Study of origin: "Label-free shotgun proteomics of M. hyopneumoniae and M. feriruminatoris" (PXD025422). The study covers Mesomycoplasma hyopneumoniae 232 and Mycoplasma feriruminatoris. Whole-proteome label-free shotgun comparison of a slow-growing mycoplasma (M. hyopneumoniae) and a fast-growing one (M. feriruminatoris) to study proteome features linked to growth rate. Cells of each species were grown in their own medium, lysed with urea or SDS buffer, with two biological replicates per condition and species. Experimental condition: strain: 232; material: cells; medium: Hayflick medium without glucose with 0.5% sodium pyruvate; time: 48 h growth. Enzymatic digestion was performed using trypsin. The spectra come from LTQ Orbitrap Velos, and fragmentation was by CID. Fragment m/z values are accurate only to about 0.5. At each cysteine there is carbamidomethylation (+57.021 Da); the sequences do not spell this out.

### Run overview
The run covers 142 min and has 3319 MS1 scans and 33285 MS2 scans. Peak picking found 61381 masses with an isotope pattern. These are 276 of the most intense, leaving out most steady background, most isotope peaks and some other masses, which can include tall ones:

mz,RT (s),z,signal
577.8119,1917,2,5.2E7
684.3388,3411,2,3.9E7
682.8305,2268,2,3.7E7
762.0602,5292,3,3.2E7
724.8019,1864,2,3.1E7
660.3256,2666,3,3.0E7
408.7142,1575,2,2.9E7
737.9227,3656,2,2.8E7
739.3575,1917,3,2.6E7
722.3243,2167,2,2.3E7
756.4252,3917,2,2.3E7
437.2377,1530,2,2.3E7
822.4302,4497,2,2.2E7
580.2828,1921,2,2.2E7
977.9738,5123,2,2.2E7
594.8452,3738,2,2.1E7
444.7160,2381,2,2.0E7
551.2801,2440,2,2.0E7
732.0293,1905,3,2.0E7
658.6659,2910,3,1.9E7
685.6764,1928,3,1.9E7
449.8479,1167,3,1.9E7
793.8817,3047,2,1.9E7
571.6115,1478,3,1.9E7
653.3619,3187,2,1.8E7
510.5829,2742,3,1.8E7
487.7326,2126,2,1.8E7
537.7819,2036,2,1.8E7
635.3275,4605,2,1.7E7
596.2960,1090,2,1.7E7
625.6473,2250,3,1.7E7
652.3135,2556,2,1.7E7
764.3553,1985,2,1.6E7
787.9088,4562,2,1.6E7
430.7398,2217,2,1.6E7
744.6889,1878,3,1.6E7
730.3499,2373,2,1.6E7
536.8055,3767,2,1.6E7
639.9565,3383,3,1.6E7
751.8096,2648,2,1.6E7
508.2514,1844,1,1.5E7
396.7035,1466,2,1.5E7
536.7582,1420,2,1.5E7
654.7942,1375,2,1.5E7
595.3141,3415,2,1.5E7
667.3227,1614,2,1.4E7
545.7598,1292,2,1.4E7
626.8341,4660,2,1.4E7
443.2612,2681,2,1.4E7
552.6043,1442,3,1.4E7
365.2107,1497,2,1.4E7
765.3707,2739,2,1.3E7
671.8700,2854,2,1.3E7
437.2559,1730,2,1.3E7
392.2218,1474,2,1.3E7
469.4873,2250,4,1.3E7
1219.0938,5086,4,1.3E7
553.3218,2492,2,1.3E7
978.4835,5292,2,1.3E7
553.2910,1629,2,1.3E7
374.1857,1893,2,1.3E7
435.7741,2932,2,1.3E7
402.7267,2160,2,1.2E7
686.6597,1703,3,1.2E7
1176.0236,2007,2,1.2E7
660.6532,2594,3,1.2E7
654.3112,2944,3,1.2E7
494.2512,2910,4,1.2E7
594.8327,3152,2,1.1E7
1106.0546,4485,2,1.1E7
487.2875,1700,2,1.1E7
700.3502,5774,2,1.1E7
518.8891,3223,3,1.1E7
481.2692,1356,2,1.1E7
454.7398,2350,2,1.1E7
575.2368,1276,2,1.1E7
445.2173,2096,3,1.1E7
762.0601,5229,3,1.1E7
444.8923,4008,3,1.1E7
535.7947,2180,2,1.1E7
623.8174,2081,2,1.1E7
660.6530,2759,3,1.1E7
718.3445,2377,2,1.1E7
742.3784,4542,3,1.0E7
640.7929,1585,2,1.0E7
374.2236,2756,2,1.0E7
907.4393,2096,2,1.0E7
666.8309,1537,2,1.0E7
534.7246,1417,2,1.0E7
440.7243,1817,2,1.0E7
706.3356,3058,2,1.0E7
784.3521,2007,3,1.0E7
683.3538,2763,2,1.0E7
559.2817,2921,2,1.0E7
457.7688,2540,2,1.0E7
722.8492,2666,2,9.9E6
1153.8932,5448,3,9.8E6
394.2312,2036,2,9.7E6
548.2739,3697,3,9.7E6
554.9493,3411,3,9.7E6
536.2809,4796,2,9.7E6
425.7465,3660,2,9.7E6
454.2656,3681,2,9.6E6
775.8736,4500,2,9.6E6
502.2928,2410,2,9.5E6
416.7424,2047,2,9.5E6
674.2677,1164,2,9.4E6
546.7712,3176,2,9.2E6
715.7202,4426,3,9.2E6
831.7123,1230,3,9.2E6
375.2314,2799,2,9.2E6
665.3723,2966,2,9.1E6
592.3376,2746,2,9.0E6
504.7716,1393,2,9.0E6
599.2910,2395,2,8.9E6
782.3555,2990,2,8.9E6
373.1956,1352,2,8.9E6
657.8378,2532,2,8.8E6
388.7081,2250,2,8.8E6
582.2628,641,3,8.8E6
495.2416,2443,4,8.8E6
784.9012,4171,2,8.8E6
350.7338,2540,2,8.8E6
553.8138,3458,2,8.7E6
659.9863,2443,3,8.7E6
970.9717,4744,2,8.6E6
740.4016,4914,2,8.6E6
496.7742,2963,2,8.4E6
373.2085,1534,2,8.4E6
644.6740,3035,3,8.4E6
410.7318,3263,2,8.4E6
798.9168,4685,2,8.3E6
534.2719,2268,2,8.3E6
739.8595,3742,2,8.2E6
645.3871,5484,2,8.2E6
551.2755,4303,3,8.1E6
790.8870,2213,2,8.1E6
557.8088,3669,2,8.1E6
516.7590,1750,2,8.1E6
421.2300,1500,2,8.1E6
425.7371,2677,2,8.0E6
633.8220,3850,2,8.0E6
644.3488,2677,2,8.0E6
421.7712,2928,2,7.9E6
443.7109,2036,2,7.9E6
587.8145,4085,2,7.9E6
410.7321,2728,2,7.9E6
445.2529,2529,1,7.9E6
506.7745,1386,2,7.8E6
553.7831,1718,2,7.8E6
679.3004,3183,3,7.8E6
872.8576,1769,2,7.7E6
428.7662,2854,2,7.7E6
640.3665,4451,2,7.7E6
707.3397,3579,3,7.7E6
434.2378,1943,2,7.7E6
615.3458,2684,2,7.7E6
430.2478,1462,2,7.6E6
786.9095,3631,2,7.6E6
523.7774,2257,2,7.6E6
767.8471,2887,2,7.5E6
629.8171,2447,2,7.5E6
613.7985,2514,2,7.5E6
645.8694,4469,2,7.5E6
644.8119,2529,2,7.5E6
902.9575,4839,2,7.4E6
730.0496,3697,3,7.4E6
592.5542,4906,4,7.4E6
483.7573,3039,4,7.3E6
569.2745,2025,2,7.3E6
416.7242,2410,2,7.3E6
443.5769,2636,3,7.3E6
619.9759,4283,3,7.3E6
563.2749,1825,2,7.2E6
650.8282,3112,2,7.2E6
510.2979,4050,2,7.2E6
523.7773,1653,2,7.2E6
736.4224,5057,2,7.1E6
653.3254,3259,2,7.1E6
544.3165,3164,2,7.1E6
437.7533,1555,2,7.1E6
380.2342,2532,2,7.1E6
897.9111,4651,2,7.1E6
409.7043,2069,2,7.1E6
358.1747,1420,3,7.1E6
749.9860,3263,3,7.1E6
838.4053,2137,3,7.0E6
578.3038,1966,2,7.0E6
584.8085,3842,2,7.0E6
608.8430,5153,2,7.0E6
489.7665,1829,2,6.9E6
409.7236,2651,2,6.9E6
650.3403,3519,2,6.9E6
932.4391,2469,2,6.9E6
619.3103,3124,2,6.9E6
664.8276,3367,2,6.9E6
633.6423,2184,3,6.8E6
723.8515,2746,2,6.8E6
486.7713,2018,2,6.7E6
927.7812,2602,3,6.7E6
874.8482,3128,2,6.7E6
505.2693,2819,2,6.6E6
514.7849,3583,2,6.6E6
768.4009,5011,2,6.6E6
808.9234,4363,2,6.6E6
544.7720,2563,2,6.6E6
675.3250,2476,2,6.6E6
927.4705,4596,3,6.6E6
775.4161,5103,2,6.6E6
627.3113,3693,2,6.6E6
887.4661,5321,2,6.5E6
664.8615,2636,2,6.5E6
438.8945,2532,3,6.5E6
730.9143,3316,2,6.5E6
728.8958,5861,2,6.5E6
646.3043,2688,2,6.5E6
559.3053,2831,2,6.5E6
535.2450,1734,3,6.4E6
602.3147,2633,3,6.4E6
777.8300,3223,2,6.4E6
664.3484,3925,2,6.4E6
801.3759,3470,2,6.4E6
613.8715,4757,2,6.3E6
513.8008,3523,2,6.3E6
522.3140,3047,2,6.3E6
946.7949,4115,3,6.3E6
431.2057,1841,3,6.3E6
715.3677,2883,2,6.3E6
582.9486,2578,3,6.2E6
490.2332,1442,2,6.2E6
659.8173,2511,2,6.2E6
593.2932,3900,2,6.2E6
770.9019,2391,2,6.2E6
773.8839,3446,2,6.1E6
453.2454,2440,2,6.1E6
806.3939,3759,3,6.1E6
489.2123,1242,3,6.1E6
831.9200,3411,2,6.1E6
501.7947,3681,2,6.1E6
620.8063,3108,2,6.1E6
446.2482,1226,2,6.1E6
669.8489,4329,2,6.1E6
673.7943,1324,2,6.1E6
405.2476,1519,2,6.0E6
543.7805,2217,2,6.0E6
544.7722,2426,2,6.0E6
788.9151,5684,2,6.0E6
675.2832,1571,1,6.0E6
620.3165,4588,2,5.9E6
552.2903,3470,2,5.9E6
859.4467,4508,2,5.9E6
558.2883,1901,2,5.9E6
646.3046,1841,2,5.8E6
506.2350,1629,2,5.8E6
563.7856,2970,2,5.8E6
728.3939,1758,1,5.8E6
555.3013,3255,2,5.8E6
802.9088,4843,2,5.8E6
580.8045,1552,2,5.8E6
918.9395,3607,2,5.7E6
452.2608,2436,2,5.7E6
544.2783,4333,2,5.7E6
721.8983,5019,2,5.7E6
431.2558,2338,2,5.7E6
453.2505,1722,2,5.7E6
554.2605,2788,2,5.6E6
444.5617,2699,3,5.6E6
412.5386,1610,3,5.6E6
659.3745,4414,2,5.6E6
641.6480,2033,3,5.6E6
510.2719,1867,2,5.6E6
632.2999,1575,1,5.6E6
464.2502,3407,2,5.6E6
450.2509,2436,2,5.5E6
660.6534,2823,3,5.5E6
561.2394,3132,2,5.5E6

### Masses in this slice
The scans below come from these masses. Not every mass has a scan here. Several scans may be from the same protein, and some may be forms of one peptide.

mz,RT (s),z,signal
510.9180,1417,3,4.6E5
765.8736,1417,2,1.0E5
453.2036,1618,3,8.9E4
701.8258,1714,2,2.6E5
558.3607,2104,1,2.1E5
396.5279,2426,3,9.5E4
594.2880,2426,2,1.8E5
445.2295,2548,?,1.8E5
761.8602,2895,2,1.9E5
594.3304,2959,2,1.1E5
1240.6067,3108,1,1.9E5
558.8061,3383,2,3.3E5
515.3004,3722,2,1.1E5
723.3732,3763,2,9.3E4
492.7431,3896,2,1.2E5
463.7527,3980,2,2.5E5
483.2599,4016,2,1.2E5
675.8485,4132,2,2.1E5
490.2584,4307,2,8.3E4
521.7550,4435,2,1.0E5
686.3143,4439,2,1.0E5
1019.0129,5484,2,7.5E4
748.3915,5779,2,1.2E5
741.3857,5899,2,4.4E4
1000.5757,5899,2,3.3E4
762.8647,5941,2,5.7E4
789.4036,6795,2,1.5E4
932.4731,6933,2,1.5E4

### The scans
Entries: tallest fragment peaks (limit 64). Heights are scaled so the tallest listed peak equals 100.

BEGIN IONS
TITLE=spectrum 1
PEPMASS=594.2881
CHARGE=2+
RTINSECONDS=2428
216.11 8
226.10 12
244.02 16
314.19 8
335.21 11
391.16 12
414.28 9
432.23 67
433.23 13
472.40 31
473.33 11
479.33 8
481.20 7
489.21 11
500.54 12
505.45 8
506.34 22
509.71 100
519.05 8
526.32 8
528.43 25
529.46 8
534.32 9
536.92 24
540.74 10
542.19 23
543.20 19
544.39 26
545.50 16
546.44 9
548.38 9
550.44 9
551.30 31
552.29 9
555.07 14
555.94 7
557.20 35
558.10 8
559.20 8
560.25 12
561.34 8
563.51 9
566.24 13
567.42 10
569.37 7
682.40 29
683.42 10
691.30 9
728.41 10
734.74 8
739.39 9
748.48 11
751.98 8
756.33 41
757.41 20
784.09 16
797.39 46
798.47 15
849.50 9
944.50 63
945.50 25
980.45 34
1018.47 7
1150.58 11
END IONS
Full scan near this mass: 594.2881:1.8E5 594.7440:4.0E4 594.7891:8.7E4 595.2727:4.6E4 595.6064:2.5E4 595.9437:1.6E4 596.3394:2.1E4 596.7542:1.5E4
What it could be: {"NEFDIHPSTK": 0.99}
Source protein: Uncharacterized protein (mhp539, Q600B7, Mesomycoplasma hyopneumoniae)
Interpreted peaks:
y4: 432.23
y8: 944.50
y7: 797.39
b6: 756.33
y6: 682.40
y8 iso1: 945.50
b6 iso1: 757.41
b2: 244.02
y7 iso1: 798.47
y4 iso1: 433.23
b2-H2O: 226.10
b3: 391.16
y3: 335.21
b4-NH3: 489.21
y6 iso1: 683.42
b6-NH3: 739.39
a2: 216.11
y5: 569.37

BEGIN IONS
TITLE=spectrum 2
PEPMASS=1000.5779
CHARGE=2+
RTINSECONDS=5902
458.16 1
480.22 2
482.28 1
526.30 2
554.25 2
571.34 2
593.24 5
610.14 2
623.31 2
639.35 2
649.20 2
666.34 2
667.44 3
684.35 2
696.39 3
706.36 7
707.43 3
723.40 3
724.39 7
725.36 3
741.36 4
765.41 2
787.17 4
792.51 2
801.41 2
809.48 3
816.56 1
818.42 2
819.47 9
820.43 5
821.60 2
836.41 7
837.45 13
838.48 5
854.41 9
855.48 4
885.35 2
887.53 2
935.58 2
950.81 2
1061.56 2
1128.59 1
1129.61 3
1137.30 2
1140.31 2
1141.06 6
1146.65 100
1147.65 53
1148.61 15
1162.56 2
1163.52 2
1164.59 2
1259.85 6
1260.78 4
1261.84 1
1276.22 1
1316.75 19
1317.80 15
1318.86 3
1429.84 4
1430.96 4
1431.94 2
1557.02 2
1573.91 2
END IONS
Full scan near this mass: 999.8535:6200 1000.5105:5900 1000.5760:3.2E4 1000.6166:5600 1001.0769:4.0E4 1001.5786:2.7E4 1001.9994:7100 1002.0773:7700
What it could be: {"LLTNELGLPNNYTIIALK": 0.99}
Source protein: Uncharacterized protein (mhp539, Q600B7, Mesomycoplasma hyopneumoniae)
Interpreted peaks:
y10: 1146.65
y10 iso1: 1147.65
y12: 1316.75
y12 iso1: 1317.80
b8-NH3: 837.45
b8: 854.41
b7-NH3: 724.39
b8-H2O: 836.41
y11: 1259.85
b8-NH3 iso1: 838.48
b7: 741.36
y13: 1429.84
y13 iso1: 1430.96
b8 iso1: 855.48
y11 iso1: 1260.78
b7-H2O: 723.40
y10-NH3: 1129.61
b7-NH3 iso1: 725.36
b6-NH3: 667.44
b6: 684.35
b5: 571.34
y8: 935.58

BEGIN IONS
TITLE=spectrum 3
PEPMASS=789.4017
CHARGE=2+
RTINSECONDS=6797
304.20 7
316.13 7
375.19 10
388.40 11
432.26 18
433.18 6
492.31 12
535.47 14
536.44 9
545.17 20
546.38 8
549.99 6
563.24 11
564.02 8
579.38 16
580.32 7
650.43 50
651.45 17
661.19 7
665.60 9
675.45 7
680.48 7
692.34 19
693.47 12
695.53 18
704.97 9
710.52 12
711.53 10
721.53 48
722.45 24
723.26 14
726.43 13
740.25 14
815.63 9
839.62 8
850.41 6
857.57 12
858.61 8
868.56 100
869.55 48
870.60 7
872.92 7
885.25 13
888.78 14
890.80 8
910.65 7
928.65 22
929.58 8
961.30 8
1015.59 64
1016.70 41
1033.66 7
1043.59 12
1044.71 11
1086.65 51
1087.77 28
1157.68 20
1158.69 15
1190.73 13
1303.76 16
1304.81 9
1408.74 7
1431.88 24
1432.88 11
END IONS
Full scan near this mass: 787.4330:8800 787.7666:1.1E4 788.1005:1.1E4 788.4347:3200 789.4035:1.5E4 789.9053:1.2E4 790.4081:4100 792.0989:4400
What it could be: {"GLSYAAFFADFIQK": 0.99}
Source protein: Uncharacterized protein (mhp539, Q600B7, Mesomycoplasma hyopneumoniae)
Interpreted peaks:
y7: 868.56
y8: 1015.59
y9: 1086.65
y5: 650.43
y6: 721.53
y7 iso1: 869.55
y8 iso1: 1016.70
y9 iso1: 1087.77
y6 iso1: 722.45
b13: 1431.88
b9: 928.65
y10: 1157.68
y5 iso1: 651.45
b12: 1303.76
y10++: 579.38
y10 iso1: 1158.69
y4: 535.47
b11: 1190.73
b10: 1043.59
b5: 492.31
b7: 710.52
b8: 857.57
b6: 563.24
y3: 388.40
b13 iso1: 1432.88
b12 iso1: 1304.81
b8 iso1: 858.61
b9 iso1: 929.58
b8-H2O: 839.62
y11++: 661.19
b9-H2O: 910.65
y7-H2O: 850.41

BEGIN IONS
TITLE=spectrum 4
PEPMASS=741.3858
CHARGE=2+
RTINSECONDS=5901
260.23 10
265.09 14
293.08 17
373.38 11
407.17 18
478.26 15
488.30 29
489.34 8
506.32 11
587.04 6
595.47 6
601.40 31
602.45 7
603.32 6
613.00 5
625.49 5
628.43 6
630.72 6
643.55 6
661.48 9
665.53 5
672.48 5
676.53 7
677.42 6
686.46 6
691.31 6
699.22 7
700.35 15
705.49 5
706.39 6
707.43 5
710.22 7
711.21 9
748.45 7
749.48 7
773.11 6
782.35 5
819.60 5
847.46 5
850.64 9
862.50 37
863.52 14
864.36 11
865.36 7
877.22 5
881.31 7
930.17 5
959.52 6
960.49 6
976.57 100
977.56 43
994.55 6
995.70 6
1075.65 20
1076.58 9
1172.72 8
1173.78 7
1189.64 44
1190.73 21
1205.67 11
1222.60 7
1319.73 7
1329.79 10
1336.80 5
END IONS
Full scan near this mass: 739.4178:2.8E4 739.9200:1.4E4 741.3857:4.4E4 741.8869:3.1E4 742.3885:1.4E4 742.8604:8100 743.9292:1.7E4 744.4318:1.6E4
What it could be: {"YENVNNFLDILK": 0.99}
Source protein: Uncharacterized protein (mhp539, Q600B7, Mesomycoplasma hyopneumoniae)
Interpreted peaks:
y8: 976.57
y10: 1189.64
y8 iso1: 977.56
y7: 862.50
y5: 601.40
y4: 488.30
y10 iso1: 1190.73
y9: 1075.65
b3: 407.17
b2: 293.08
a4: 478.26
a2: 265.09
y7 iso1: 863.52
b4: 506.32
b10-NH3: 1205.67
y3: 373.38
y2: 260.23
y9 iso1: 1076.58
y10-NH3: 1172.72
b7: 881.31
y10-NH3 iso1: 1173.78
y5 iso1: 602.45
y6: 748.45
b10: 1222.60
y10++: 595.47
y8-NH3: 959.52
b8: 994.55
a6: 706.39

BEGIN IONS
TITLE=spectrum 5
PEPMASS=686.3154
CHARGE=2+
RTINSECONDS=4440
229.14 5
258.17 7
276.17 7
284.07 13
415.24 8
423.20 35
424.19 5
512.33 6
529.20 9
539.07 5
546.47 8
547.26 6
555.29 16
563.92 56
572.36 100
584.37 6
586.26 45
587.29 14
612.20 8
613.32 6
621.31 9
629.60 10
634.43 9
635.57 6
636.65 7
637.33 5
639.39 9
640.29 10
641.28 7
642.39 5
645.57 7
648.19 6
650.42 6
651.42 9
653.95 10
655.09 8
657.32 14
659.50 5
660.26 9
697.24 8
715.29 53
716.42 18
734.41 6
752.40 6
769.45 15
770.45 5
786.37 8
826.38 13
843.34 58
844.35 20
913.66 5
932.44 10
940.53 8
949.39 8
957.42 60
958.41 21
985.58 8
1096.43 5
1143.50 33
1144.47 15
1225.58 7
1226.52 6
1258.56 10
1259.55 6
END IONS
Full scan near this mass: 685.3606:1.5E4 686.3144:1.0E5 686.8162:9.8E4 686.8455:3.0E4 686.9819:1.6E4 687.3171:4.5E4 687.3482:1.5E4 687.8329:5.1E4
What it could be: {"LDWNQEYFEK": 0.99}
Source protein: Uncharacterized protein (mhp539, Q600B7, Mesomycoplasma hyopneumoniae)
Interpreted peaks:
y8++: 572.36
y7: 957.42
y6: 843.34
y5: 715.29
y4: 586.26
y3: 423.20
y8: 1143.50
y7 iso1: 958.41
y6 iso1: 844.35
y5 iso1: 716.42
y8 iso1: 1144.47
y4 iso1: 587.29
b5: 657.32
y6-NH3: 826.38
b5-NH3: 640.29
y9: 1258.56
b7-NH3: 932.44
b4: 529.20
y5-H2O: 697.24
b6: 786.37
b7: 949.39
b3: 415.24
y2-H2O: 258.17
y2: 276.17
b9: 1225.58
b9 iso1: 1226.52
y9 iso1: 1259.55
b4-NH3: 512.33
b2: 229.14
y3 iso1: 424.19
b8: 1096.43

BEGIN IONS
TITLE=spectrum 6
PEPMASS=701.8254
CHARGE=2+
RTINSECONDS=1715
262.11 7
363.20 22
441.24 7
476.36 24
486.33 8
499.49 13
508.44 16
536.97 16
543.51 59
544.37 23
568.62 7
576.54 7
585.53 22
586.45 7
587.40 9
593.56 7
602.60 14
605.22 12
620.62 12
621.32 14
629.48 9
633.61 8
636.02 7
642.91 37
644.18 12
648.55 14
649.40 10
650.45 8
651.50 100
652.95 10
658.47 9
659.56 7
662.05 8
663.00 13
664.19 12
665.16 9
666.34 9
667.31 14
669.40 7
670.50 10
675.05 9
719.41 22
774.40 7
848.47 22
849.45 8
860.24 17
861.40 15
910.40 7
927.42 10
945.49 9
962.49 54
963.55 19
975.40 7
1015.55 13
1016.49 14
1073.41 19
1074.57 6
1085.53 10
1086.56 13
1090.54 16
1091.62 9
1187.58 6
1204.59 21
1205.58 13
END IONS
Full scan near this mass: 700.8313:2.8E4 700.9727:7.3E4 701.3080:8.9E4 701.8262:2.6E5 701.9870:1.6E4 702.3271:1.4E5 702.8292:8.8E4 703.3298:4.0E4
What it could be: {"TPNQNENELTDK": 0.99}
Source protein: Uncharacterized protein (mhp539, Q600B7, Mesomycoplasma hyopneumoniae)
Interpreted peaks:
y11++: 651.50
y8: 962.49
y4: 476.36
y6: 719.41
y3: 363.20
y7: 848.47
y10: 1204.59
y8 iso1: 963.55
y9: 1090.54
b6-NH3: 667.31
y10 iso1: 1205.58
y5: 605.22
b8: 927.42
y9 iso1: 1091.62
y8-NH3: 945.49
y7 iso1: 849.45
b4: 441.24
y2: 262.11
b8-NH3: 910.40
y10-NH3: 1187.58

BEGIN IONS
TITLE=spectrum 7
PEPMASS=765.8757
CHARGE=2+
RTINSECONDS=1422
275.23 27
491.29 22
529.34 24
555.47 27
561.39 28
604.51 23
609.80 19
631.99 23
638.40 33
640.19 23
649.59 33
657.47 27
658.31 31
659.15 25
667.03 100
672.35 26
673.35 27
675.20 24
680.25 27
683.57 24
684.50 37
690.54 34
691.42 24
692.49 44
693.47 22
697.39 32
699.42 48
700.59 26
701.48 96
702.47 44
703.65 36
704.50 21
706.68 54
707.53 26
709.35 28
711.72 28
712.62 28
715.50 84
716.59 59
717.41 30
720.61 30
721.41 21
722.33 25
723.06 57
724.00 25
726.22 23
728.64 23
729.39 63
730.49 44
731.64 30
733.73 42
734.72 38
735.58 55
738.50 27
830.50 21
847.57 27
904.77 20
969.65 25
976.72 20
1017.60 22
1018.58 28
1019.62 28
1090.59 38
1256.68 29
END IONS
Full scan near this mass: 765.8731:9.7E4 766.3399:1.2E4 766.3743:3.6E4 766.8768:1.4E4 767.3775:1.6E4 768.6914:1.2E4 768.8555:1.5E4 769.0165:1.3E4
Compared with scan 6, this peptide measures about 128.10 Da heavier. Moved by the same mass: scan 6's y3 to 491.29 (y4 here), y4 to 604.51 (y5 here), y5 to 733.73 (y6 here), y6 to 847.57 (y7 here), y7 to 976.72 (y8 here).
What it could be: {"TPNQNENELTDKK": 0.99}
Source protein: Uncharacterized protein (mhp539, Q600B7, Mesomycoplasma hyopneumoniae)
Interpreted peaks:
y11++: 667.03
y12++: 715.50
y6: 733.73
y9: 1090.59
b6: 684.50
b11: 1256.68
y7: 847.57
b5: 555.47
y2: 275.23
y5: 604.51
y4: 491.29
y7-NH3: 830.50
y8: 976.72

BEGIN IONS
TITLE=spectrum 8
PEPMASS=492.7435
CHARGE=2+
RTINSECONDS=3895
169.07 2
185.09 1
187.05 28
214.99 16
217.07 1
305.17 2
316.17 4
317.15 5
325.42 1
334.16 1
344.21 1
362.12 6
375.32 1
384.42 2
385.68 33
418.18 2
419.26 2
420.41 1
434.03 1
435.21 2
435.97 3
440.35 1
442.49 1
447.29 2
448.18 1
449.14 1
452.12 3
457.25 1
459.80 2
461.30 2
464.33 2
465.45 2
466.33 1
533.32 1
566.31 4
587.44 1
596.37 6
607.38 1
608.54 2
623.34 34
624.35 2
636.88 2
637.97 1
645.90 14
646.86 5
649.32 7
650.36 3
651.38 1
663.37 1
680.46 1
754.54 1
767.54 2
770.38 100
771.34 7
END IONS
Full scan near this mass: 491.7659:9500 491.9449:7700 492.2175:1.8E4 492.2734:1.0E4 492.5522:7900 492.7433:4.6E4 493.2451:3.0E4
What it could be: {"DVFGNFSAK": 0.99}
Source protein: Uncharacterized protein (mhp539, Q600B7, Mesomycoplasma hyopneumoniae)
Interpreted peaks:
y7: 770.38
y6: 623.34
y7++: 385.68
a2: 187.05
b2: 214.99
y7 iso1: 771.34
b3: 362.12
y5: 566.31
y4: 452.12
y6 iso1: 624.35

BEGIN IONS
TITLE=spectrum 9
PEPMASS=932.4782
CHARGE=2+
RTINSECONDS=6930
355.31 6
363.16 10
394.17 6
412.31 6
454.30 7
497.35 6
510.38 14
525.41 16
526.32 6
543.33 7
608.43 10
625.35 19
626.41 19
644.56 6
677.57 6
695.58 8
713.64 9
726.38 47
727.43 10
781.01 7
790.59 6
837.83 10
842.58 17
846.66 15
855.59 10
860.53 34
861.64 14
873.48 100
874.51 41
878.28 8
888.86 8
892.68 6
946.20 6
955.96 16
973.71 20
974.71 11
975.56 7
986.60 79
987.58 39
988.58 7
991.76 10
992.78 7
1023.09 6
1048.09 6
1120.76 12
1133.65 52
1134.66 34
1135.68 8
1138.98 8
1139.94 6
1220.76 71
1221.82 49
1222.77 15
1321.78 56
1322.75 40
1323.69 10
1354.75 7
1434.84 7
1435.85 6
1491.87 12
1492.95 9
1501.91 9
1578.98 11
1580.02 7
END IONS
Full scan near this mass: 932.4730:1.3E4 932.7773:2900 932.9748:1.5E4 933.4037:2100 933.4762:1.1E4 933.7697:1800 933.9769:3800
What it could be: {"ATISGLTSFLFTDFSEK": 0.90}
Source protein: Uncharacterized protein (mhp539, Q600B7, Mesomycoplasma hyopneumoniae)
Interpreted peaks:
y7: 873.48
y8: 986.60
y10: 1220.76
y11: 1321.78
y9: 1133.65
y10 iso1: 1221.82
y6: 726.38
y7 iso1: 874.51
y11 iso1: 1322.75
y8 iso1: 987.58
b9-H2O: 860.53
y9 iso1: 1134.66
b10-H2O: 973.71
y5: 625.35
b6-H2O: 525.41
y15++: 846.66
b9-H2O iso1: 861.64
y4: 510.38
y13: 1491.87
b11-H2O: 1120.76
y14: 1578.98
b10-H2O iso1: 974.71
b10: 991.76
y3: 363.16
y7-H2O: 855.59
y5-NH3: 608.43
y6 iso1: 727.43
y13 iso1: 1492.95
b14: 1501.91
y14 iso1: 1580.02
y14-H2O++: 781.01
b10 iso1: 992.78
b13: 1354.75
b6: 543.33
y12: 1434.84
y12 iso1: 1435.85
b6-H2O iso1: 526.32
b7: 644.56
b4-H2O: 355.31
b5-H2O: 412.31

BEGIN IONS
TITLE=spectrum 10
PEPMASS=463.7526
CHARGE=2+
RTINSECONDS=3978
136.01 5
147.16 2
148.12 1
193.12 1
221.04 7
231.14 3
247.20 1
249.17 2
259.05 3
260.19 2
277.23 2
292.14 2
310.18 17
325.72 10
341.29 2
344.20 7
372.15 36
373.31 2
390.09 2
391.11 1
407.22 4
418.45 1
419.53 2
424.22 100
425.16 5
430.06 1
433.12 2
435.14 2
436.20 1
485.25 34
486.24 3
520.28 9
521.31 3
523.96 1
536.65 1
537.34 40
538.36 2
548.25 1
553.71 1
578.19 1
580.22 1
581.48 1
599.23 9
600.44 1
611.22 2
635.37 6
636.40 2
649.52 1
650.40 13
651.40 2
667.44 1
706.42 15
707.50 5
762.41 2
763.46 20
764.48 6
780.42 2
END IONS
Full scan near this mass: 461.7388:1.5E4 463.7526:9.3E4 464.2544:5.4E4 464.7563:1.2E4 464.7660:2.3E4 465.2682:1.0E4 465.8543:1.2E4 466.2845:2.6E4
What it could be: {"YGADFIIK": 0.99}
Source protein: tRNA(Met) cytidine acetate ligase (tmcAL, Q601T9, Mesomycoplasma hyopneumoniae)
Interpreted peaks:
y7: 763.46
y6: 706.42
y4: 520.28
b2: 221.04
y5: 635.37
y7 iso1: 764.48
y6 iso1: 707.50
b4: 407.22
y4 iso1: 521.31
b3: 292.14
y1: 147.16
y5 iso1: 636.40

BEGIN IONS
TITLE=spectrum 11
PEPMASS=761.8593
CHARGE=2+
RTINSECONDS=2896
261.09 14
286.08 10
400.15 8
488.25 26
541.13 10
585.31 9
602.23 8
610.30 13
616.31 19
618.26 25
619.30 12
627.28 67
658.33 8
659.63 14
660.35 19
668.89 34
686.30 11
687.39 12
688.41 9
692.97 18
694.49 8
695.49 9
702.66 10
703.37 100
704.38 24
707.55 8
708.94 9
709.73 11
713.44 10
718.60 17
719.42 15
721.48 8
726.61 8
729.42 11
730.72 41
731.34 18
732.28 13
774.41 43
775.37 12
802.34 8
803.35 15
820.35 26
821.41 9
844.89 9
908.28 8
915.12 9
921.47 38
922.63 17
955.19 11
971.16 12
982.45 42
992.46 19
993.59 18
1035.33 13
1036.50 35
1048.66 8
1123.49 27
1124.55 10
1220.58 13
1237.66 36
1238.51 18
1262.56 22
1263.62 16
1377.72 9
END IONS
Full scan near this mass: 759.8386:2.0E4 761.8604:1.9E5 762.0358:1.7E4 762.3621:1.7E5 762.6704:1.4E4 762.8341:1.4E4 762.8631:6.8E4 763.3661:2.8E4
What it could be: {"DAVNSDFASQNINK": 0.99}
Source protein: Uncharacterized protein (mhp539, Q600B7, Mesomycoplasma hyopneumoniae)
Interpreted peaks:
y6: 703.37
y7: 774.41
y8: 921.47
y11: 1237.66
y9: 1036.50
y12++: 668.89
y10: 1123.49
y4: 488.25
b8: 820.35
b12: 1262.56
y5: 616.31
b7-H2O: 731.34
y11 iso1: 1238.51
y8 iso1: 922.63
b12 iso1: 1263.62
b8-NH3: 803.35
y2: 261.09
y11-NH3: 1220.58
b10: 1035.33
y7 iso1: 775.37
y6-NH3: 686.30
b3: 286.08
y10 iso1: 1124.55
b8 iso1: 821.41
b8-H2O: 802.34
b6: 602.23
b4: 400.15
a7: 721.48

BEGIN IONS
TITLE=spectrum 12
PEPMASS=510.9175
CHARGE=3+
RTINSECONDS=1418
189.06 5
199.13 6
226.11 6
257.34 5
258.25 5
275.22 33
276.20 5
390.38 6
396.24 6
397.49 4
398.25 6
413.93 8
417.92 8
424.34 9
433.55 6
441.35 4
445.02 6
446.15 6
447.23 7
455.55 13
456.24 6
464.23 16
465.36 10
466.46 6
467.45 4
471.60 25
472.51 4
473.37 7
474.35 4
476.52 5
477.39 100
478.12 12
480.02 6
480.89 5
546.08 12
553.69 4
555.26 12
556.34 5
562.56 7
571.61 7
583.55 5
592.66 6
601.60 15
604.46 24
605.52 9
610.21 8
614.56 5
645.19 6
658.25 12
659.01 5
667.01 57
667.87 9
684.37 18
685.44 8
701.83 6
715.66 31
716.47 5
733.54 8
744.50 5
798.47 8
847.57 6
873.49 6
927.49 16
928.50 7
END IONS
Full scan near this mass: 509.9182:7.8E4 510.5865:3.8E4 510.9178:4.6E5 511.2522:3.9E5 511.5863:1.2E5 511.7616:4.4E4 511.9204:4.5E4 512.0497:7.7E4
Same neutral mass as scan 7, in a different charge state and at about the same time. Shared peaks include scan 7's b5, b6, y2, y5, y6, y7, y11++ and y12++.
What it could be: {"TPNQNENELTDKK": 0.99}
Source protein: Uncharacterized protein (mhp539, Q600B7, Mesomycoplasma hyopneumoniae)
Interpreted peaks:
y12+++: 477.39
y11++: 667.01
y2: 275.22
y12++: 715.66
y5: 604.46
b6: 684.37
b8: 927.49
b8++: 464.23
b8-H2O++: 455.55
b5: 555.26
y9++: 546.08
y5 iso1: 605.52
y7++ or b4-NH3: 424.34
y10++: 610.21
b7: 798.47
y6: 733.54
b6 iso1: 685.44
y4-H2O: 473.37
b8 iso1: 928.50
y3: 390.38
b2: 199.13
y7: 847.57
b5 iso1: 556.34
b4: 441.35

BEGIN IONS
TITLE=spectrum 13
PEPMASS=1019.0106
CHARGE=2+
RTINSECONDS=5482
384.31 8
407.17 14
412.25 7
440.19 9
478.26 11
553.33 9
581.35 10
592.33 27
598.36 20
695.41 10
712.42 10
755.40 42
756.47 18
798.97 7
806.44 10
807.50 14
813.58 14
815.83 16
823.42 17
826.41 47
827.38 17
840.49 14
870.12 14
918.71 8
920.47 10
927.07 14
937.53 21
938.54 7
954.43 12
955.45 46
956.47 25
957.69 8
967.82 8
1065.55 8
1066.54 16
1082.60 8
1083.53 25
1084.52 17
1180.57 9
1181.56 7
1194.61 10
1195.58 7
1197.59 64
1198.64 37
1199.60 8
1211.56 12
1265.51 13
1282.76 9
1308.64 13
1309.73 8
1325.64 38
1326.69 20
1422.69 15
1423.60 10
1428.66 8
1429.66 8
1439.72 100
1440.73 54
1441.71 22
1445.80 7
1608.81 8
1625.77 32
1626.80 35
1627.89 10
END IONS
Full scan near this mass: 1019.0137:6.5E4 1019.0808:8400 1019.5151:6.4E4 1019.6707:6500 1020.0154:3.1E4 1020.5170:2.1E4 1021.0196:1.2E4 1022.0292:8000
What it could be: {"LANLWNQNQEAYNAFLK": 0.99}
Source protein: tRNA(Met) cytidine acetate ligase (tmcAL, Q601T9, Mesomycoplasma hyopneumoniae)
Interpreted peaks:
y12: 1439.72
y10: 1197.59
y12 iso1: 1440.73
y7: 826.41
y8: 955.45
y6: 755.40
y11: 1325.64
y10 iso1: 1198.64
y13 iso1: 1626.80
y13: 1625.77
y5: 592.33
y9: 1083.53
y8 iso1: 956.47
b8-NH3 or y8-H2O: 937.53
y11 iso1: 1326.69
b5: 598.36
y6 iso1: 756.47
y7 iso1: 827.38
y9 iso1: 1084.52
b7-NH3: 823.42
y9-NH3: 1066.54
y12-NH3: 1422.69
y15++: 927.07
y14++: 870.12
y13++: 813.58
b7: 840.49
y3: 407.17
b11-NH3: 1265.51
y11-NH3: 1308.64
b8: 954.43
b10: 1211.56
y4: 478.26
y12-NH3 iso1: 1423.60
b6: 712.42
b5-NH3: 581.35
b6-NH3: 695.41
b10-NH3: 1194.61
y10-NH3: 1180.57
b9: 1082.60
a4: 384.31
b12-NH3 iso1: 1429.66
b12-NH3: 1428.66
b9-NH3 or y9-H2O: 1065.55
y11-NH3 iso1: 1309.73
y13-NH3: 1608.81
b4: 412.25
b12: 1445.80
y10-NH3 iso1: 1181.56
b10-NH3 iso1: 1195.58

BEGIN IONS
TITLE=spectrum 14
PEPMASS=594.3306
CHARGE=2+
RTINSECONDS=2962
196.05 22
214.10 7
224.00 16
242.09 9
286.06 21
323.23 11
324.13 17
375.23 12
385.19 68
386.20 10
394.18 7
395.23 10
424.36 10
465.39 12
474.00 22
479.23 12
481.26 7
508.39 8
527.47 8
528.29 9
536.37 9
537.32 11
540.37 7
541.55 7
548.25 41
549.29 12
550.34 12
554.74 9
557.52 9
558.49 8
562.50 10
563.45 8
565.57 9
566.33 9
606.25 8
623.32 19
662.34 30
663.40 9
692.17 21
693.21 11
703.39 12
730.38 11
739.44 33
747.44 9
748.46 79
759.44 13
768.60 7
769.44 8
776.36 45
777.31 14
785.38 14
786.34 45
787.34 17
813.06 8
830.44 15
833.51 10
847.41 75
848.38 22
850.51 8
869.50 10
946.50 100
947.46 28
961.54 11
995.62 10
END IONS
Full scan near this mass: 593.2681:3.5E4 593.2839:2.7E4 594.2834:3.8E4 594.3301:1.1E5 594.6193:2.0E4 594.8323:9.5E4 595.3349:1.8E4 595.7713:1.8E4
What it could be: {"QIVANNYPIR": 0.99}
Source protein: tRNA(Met) cytidine acetate ligase (tmcAL, Q601T9, Mesomycoplasma hyopneumoniae)
Interpreted peaks:
y8: 946.50
y7: 847.41
y3: 385.19
y6: 776.36
b7-NH3: 786.34
y4: 548.25
y5: 662.34
y8 iso1: 947.46
y7 iso1: 848.38
b6-NH3: 623.32
b3-NH3: 324.13
b7-NH3 iso1: 787.34
b7-H2O: 785.38
y6 iso1: 777.31
y4 iso1: 549.29
b3-H2O: 323.23
y7++: 424.36
y3 iso1: 386.20
b4-NH3: 395.23
y5 iso1: 663.40
b2: 242.09
b5-H2O: 508.39
b4-H2O: 394.18
a2: 214.10

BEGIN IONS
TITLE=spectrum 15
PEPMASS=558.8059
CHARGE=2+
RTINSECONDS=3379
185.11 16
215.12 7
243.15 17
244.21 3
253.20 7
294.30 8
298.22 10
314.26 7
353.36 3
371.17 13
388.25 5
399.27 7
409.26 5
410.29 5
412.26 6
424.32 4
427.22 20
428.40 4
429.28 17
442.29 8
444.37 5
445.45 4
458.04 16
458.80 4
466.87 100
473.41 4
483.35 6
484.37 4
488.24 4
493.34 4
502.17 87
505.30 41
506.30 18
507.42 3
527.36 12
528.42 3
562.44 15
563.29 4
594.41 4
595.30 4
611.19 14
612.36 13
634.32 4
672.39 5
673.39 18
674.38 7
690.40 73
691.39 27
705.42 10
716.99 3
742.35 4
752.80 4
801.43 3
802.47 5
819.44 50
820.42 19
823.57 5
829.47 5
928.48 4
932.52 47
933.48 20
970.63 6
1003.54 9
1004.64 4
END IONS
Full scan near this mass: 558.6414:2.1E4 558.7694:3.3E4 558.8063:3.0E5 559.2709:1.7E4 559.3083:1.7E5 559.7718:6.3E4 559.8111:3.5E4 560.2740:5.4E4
What it could be: {"LALEQGPNFK": 0.99}
Source protein: Uncharacterized protein (mhp539, Q600B7, Mesomycoplasma hyopneumoniae)
Interpreted peaks:
y8++: 466.87
y9++: 502.17
y6: 690.40
y7: 819.44
y8: 932.52
y4: 505.30
b4: 427.22
y8 iso1: 933.48
y7 iso1: 820.42
y6-NH3: 673.39
y4 iso1: 506.30
b2: 185.11
y5: 562.44
b6: 612.36
a5: 527.36
b3: 298.22
y9: 1003.54
y2: 294.30
a4: 399.27
y6-NH3 iso1: 674.38
b9: 970.63
y6-H2O: 672.39
y7-NH3: 802.47
b4-H2O: 409.26
b8: 823.57
b4 iso1: 428.40
y5 iso1: 563.29
b6-H2O: 594.41
y9 iso1: 1004.64
y4-NH3: 488.24
y7-H2O: 801.43

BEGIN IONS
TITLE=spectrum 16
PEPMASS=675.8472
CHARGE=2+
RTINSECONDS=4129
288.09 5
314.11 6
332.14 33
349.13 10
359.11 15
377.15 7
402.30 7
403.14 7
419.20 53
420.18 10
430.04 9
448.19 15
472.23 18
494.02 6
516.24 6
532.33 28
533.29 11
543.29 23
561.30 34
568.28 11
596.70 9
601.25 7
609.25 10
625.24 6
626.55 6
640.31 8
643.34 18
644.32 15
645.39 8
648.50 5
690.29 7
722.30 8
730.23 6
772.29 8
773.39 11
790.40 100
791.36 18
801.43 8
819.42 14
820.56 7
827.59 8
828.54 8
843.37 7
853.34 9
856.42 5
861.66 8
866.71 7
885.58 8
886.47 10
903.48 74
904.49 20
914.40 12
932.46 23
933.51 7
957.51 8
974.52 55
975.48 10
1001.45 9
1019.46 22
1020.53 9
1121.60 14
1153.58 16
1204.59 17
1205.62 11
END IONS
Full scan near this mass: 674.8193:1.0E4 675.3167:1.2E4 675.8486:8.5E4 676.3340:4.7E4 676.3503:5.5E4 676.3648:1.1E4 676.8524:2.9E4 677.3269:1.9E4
What it could be: {"ASAFALEEISGQK": 0.99}
Source protein: tRNA(Met) cytidine acetate ligase (tmcAL, Q601T9, Mesomycoplasma hyopneumoniae)
Interpreted peaks:
y7: 790.40
y8: 903.48
y9: 974.52
y4: 419.20
b6: 561.30
y3: 332.14
y5: 532.33
b6-H2O: 543.29
b9: 932.46
b10: 1019.46
y8 iso1: 904.49
y7 iso1: 791.36
y6-H2O: 643.34
b12: 1204.59
b5: 448.19
b4-H2O: 359.11
y10: 1121.60
b8: 819.42
b9-H2O: 914.40
y5 iso1: 533.29
y7-NH3: 773.39
b12 iso1: 1205.62
y8-NH3: 886.47
y9 iso1: 975.48
a4: 349.13
b10 iso1: 1020.53
b10-H2O: 1001.45
y12++: 640.31
y7-H2O: 772.29
y9-NH3: 957.51
b8-H2O: 801.43
b8 iso1: 820.56
b9 iso1: 933.51
b4: 377.15
y4-NH3: 402.30
b7: 690.29
y3-H2O: 314.11

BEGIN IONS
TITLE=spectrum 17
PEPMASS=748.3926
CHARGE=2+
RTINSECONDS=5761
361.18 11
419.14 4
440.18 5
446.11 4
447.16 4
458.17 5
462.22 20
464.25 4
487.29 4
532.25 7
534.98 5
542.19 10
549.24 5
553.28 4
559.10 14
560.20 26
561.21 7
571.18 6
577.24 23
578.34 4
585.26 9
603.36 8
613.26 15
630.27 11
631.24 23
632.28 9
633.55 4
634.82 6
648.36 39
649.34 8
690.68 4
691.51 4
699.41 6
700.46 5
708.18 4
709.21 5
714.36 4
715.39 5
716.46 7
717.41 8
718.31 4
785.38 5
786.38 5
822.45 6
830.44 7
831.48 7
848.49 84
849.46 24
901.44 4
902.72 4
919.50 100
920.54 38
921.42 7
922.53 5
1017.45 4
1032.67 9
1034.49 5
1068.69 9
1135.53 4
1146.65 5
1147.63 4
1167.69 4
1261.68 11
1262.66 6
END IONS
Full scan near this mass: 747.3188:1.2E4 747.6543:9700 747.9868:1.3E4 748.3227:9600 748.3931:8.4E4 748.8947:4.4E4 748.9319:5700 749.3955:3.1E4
What it could be: {"SFDNLALSWTTIK": 0.98}
Source protein: Uncharacterized protein (mhp539, Q600B7, Mesomycoplasma hyopneumoniae)
Interpreted peaks:
y8: 919.50
y7: 848.49
y5: 648.36
y8 iso1: 920.54
b5-NH3: 560.20
y7 iso1: 849.46
b6-NH3: 631.24
b5: 577.24
y4: 462.22
b5-H2O: 559.10
b6-H2O: 630.27
y11: 1261.68
y3: 361.18
y9: 1032.67
b6-NH3 iso1: 632.28
y6-H2O: 717.41
y5 iso1: 649.34
b5-NH3 iso1: 561.21
y11 iso1: 1262.66
y10: 1146.65
a5: 549.24
b9: 1034.49
b4: 464.25
b9-NH3: 1017.45
b5 iso1: 578.34
b10: 1135.53
y10 iso1: 1147.63
b4-H2O: 446.11
y8-H2O: 901.44

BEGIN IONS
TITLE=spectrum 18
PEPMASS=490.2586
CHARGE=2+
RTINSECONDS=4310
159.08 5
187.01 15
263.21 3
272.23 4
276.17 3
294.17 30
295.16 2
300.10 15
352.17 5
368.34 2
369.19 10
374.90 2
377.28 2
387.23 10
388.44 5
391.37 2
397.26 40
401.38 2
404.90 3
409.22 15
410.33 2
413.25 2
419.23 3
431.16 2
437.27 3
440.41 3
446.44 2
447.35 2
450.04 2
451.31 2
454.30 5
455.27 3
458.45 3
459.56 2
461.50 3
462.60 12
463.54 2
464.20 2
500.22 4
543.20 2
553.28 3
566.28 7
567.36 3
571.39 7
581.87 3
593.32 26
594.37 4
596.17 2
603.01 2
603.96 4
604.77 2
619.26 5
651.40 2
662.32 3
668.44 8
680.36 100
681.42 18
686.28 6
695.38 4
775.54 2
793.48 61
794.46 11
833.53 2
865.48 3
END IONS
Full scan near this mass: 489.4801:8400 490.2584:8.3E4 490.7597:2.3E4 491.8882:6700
What it could be: {"GEISLADFK": 0.99}
Source protein: tRNA(Met) cytidine acetate ligase (tmcAL, Q601T9, Mesomycoplasma hyopneumoniae)
Interpreted peaks:
y6: 680.36
y7: 793.48
y7++: 397.26
y2: 294.17
y5: 593.32
y6 iso1: 681.42
y3: 409.22
b3: 300.10
b2: 187.01
y7 iso1: 794.46
b4-H2O: 369.19
b4: 387.23
b6: 571.39
b7: 686.28
a2: 159.08
b5: 500.22
a3: 272.23
y5 iso1: 594.37
y2-H2O: 276.17
b6-H2O: 553.28
y6-H2O: 662.32
y3 iso1: 410.33

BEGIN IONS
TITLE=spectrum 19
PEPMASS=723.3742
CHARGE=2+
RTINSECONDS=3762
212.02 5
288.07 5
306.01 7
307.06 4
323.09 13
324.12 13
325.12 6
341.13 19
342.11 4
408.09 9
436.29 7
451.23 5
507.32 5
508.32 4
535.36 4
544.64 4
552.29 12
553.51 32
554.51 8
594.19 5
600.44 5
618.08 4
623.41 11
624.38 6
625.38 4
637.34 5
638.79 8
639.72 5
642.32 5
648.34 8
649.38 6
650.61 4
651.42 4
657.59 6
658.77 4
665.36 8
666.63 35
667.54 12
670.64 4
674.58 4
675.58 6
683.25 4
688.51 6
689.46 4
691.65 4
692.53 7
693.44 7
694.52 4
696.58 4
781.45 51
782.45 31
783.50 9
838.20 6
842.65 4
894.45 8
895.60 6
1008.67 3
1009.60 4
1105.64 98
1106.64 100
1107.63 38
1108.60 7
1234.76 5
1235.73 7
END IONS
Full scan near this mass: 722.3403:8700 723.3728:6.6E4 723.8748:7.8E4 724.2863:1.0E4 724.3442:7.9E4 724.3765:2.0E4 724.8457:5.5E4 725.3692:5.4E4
What it could be: {"NPEPNIASATYLR": 0.99}
Source protein: tRNA(Met) cytidine acetate ligase (tmcAL, Q601T9, Mesomycoplasma hyopneumoniae)
Interpreted peaks:
y10: 1105.64
y7: 781.45
y12++: 666.63
y10++: 553.51
y7 iso1: 782.45
b3: 341.13
b3-H2O: 323.09
b5 or y4: 552.29
y5: 623.41
b6: 665.36
b6-NH3: 648.34
y5 iso1: 624.38
b2: 212.02
a6: 637.34
y3: 451.23
y11: 1234.76
y9: 1008.67

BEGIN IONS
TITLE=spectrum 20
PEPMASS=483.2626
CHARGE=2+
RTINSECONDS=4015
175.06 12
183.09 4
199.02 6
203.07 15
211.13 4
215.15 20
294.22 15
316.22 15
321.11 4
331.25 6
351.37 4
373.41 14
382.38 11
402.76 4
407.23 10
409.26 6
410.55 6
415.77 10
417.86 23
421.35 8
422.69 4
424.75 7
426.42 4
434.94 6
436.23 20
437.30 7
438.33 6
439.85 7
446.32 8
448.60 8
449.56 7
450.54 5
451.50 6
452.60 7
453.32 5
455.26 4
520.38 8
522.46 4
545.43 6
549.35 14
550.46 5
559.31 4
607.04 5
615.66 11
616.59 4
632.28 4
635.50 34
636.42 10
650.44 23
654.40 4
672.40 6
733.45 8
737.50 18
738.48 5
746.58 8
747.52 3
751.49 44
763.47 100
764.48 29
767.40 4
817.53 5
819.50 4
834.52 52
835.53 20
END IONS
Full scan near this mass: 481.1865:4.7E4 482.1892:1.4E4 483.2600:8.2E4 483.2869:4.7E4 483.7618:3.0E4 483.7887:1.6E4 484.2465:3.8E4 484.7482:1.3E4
What it could be: {"MAQDLLFK": 0.90}
Source protein: Uncharacterized protein (mhp539, Q600B7, Mesomycoplasma hyopneumoniae)
Interpreted peaks:
y6: 763.47
y7: 834.52
y5: 635.50
y6 iso1: 764.48
y7++: 417.86
y7 iso1: 835.53
y2: 294.22
b2: 203.07
y6-H2O++: 373.41
a2: 175.06
y6++: 382.38
y5 iso1: 636.42
y3: 407.23
y4: 520.38
b4: 446.32
b6: 672.40
b3: 331.25
y7-NH3: 817.53
b6-H2O: 654.40
b7: 819.50
b5: 559.31

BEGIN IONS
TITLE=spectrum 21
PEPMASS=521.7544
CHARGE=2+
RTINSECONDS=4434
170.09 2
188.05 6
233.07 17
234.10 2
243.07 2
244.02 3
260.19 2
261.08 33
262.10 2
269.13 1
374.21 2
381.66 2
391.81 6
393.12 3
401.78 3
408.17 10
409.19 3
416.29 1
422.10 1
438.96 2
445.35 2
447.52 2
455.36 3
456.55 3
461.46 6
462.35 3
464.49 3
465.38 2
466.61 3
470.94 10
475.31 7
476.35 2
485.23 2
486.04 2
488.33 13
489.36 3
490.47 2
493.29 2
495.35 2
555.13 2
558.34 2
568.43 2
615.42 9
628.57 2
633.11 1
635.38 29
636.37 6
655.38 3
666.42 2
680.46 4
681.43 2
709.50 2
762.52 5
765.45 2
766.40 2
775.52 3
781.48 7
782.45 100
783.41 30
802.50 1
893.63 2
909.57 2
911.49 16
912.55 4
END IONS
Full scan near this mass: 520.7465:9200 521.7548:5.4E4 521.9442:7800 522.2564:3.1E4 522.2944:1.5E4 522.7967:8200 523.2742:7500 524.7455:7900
What it could be: {"MEFFNNLK": 0.99}
Source protein: Xylose transport system permease protein XylH (mhp513, Q600E2, Mesomycoplasma hyopneumoniae)
Interpreted peaks:
y6: 782.45
b2: 261.08
y5: 635.38
a2: 233.07
y7: 911.49
y4: 488.33
b3: 408.17
y5 iso1: 636.37
y6++: 391.81
y7 iso1: 912.55
y4 iso1: 489.36
b3 iso1: 409.19
y3: 374.21
y2: 260.19
b2-H2O: 243.07

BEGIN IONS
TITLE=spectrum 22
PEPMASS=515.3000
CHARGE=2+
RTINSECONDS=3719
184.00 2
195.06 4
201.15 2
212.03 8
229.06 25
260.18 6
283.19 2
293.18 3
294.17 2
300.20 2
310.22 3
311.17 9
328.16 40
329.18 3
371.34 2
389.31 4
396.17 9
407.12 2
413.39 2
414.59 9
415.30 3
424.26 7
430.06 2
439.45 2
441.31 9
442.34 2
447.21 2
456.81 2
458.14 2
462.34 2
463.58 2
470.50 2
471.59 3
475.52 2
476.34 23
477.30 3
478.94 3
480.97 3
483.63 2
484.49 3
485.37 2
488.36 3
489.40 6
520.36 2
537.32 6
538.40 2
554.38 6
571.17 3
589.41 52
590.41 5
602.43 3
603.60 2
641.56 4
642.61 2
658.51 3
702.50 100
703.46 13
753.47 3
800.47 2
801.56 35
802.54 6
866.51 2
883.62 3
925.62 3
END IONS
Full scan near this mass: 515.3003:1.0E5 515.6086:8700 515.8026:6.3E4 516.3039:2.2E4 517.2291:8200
What it could be: {"NNVILSEIK": 0.99}
Source protein: Uncharacterized protein (mhp539, Q600B7, Mesomycoplasma hyopneumoniae)
Interpreted peaks:
y6: 702.50
y5: 589.41
b3: 328.16
y7: 801.56
b2: 229.06
y4: 476.34
y6 iso1: 703.46
b3-NH3: 311.17
b4: 441.31
b2-NH3: 212.03
b4-NH3: 424.26
b5: 554.38
y7 iso1: 802.54
y2: 260.18
b5-NH3: 537.32
y5 iso1: 590.41
b6: 641.56
y3: 389.31
b8: 883.62
b3-H2O: 310.22
y4 iso1: 477.30
b7-NH3: 753.47
a3: 300.20
y3-H2O: 371.34
b6 iso1: 642.61
a2: 201.15
b5-NH3 iso1: 538.40
b4 iso1: 442.34

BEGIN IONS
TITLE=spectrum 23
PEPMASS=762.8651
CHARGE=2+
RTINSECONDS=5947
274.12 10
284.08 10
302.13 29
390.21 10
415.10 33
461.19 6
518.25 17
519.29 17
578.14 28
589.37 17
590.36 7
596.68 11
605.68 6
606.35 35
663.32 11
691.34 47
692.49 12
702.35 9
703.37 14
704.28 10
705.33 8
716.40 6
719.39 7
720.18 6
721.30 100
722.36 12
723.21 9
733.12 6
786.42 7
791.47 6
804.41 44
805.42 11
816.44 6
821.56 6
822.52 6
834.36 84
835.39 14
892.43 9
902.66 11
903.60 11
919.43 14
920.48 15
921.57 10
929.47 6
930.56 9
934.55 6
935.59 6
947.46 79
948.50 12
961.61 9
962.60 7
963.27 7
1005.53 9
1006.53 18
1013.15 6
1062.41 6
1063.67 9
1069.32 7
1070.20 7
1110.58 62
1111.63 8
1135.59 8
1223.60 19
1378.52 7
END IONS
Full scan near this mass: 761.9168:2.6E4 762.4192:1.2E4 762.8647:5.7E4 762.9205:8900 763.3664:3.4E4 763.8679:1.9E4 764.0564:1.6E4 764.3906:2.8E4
What it could be: {"DWLYLLDSENEK": 0.99}
Source protein: Uncharacterized protein (mhp539, Q600B7, Mesomycoplasma hyopneumoniae)
Interpreted peaks:
y6: 721.30
y7: 834.36
y8: 947.46
y9: 1110.58
b5: 691.34
b6: 804.41
y5: 606.35
b3: 415.10
b2: 302.13
b4: 578.14
y10: 1223.60
b8: 1006.53
y6-H2O: 703.37
b7: 919.43
y7 iso1: 835.39
y6 iso1: 722.36
y8 iso1: 948.50
b5 iso1: 692.49
a5: 663.32
b6 iso1: 805.42
b2-H2O: 284.08
y3: 390.21
a2: 274.12
y9 iso1: 1111.63
b9: 1135.59
b11: 1378.52
b6-H2O: 786.42
y8-H2O: 929.47
y7-H2O: 816.44

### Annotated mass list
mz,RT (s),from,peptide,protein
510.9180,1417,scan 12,TPNQNENELTDKK,mhp539
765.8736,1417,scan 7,TPNQNENELTDKK,mhp539
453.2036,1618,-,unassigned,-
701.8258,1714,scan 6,TPNQNENELTDK,mhp539
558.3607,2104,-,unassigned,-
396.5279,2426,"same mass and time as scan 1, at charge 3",NEFDIHPSTK,mhp539
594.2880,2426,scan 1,NEFDIHPSTK,mhp539
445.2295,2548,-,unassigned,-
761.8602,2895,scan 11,DAVNSDFASQNINK,mhp539
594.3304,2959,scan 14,QIVANNYPIR,tmcAL
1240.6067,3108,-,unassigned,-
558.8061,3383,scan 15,LALEQGPNFK,mhp539
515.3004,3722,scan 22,NNVILSEIK,mhp539
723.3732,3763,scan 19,NPEPNIASATYLR,tmcAL
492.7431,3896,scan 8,DVFGNFSAK,mhp539
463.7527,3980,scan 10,YGADFIIK,tmcAL
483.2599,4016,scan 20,MAQDLLFK,mhp539
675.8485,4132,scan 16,ASAFALEEISGQK,tmcAL
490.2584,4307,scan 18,GEISLADFK,tmcAL
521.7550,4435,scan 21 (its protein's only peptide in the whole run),MEFFNNLK,mhp513 (rests on one peptide)
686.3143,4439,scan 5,LDWNQEYFEK,mhp539
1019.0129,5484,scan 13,LANLWNQNQEAYNAFLK,tmcAL
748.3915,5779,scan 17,SFDNLALSWTTIK,mhp539
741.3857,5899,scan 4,YENVNNFLDILK,mhp539
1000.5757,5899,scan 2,LLTNELGLPNNYTIIALK,mhp539
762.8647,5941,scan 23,DWLYLLDSENEK,mhp539
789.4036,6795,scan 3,GLSYAAFFADFIQK,mhp539
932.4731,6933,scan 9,ATISGLTSFLFTDFSEK,mhp539

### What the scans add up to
- Scans 1, 2, 3, 4, 5, 6, 7, 8, 9, 11, 12, 15, 17, 20, 22 and 23: 15 peptides of Uncharacterized protein (mhp539, Q600B7, Mesomycoplasma hyopneumoniae). These scans cover residues 41-53, 63-71, 103-116, 124-148, 177-185, 285-302, 338-347, 352-369, 376-385, 522-538, 546-559 and 620-631 of its 1973 residues.
- Scans 10, 13, 14, 16, 18 and 19: 6 peptides of tRNA(Met) cytidine acetate ligase (tmcAL, Q601T9, Mesomycoplasma hyopneumoniae). These scans cover residues 44-52, 61-68, 112-128, 140-152, 167-176 and 190-202 of its 317 residues.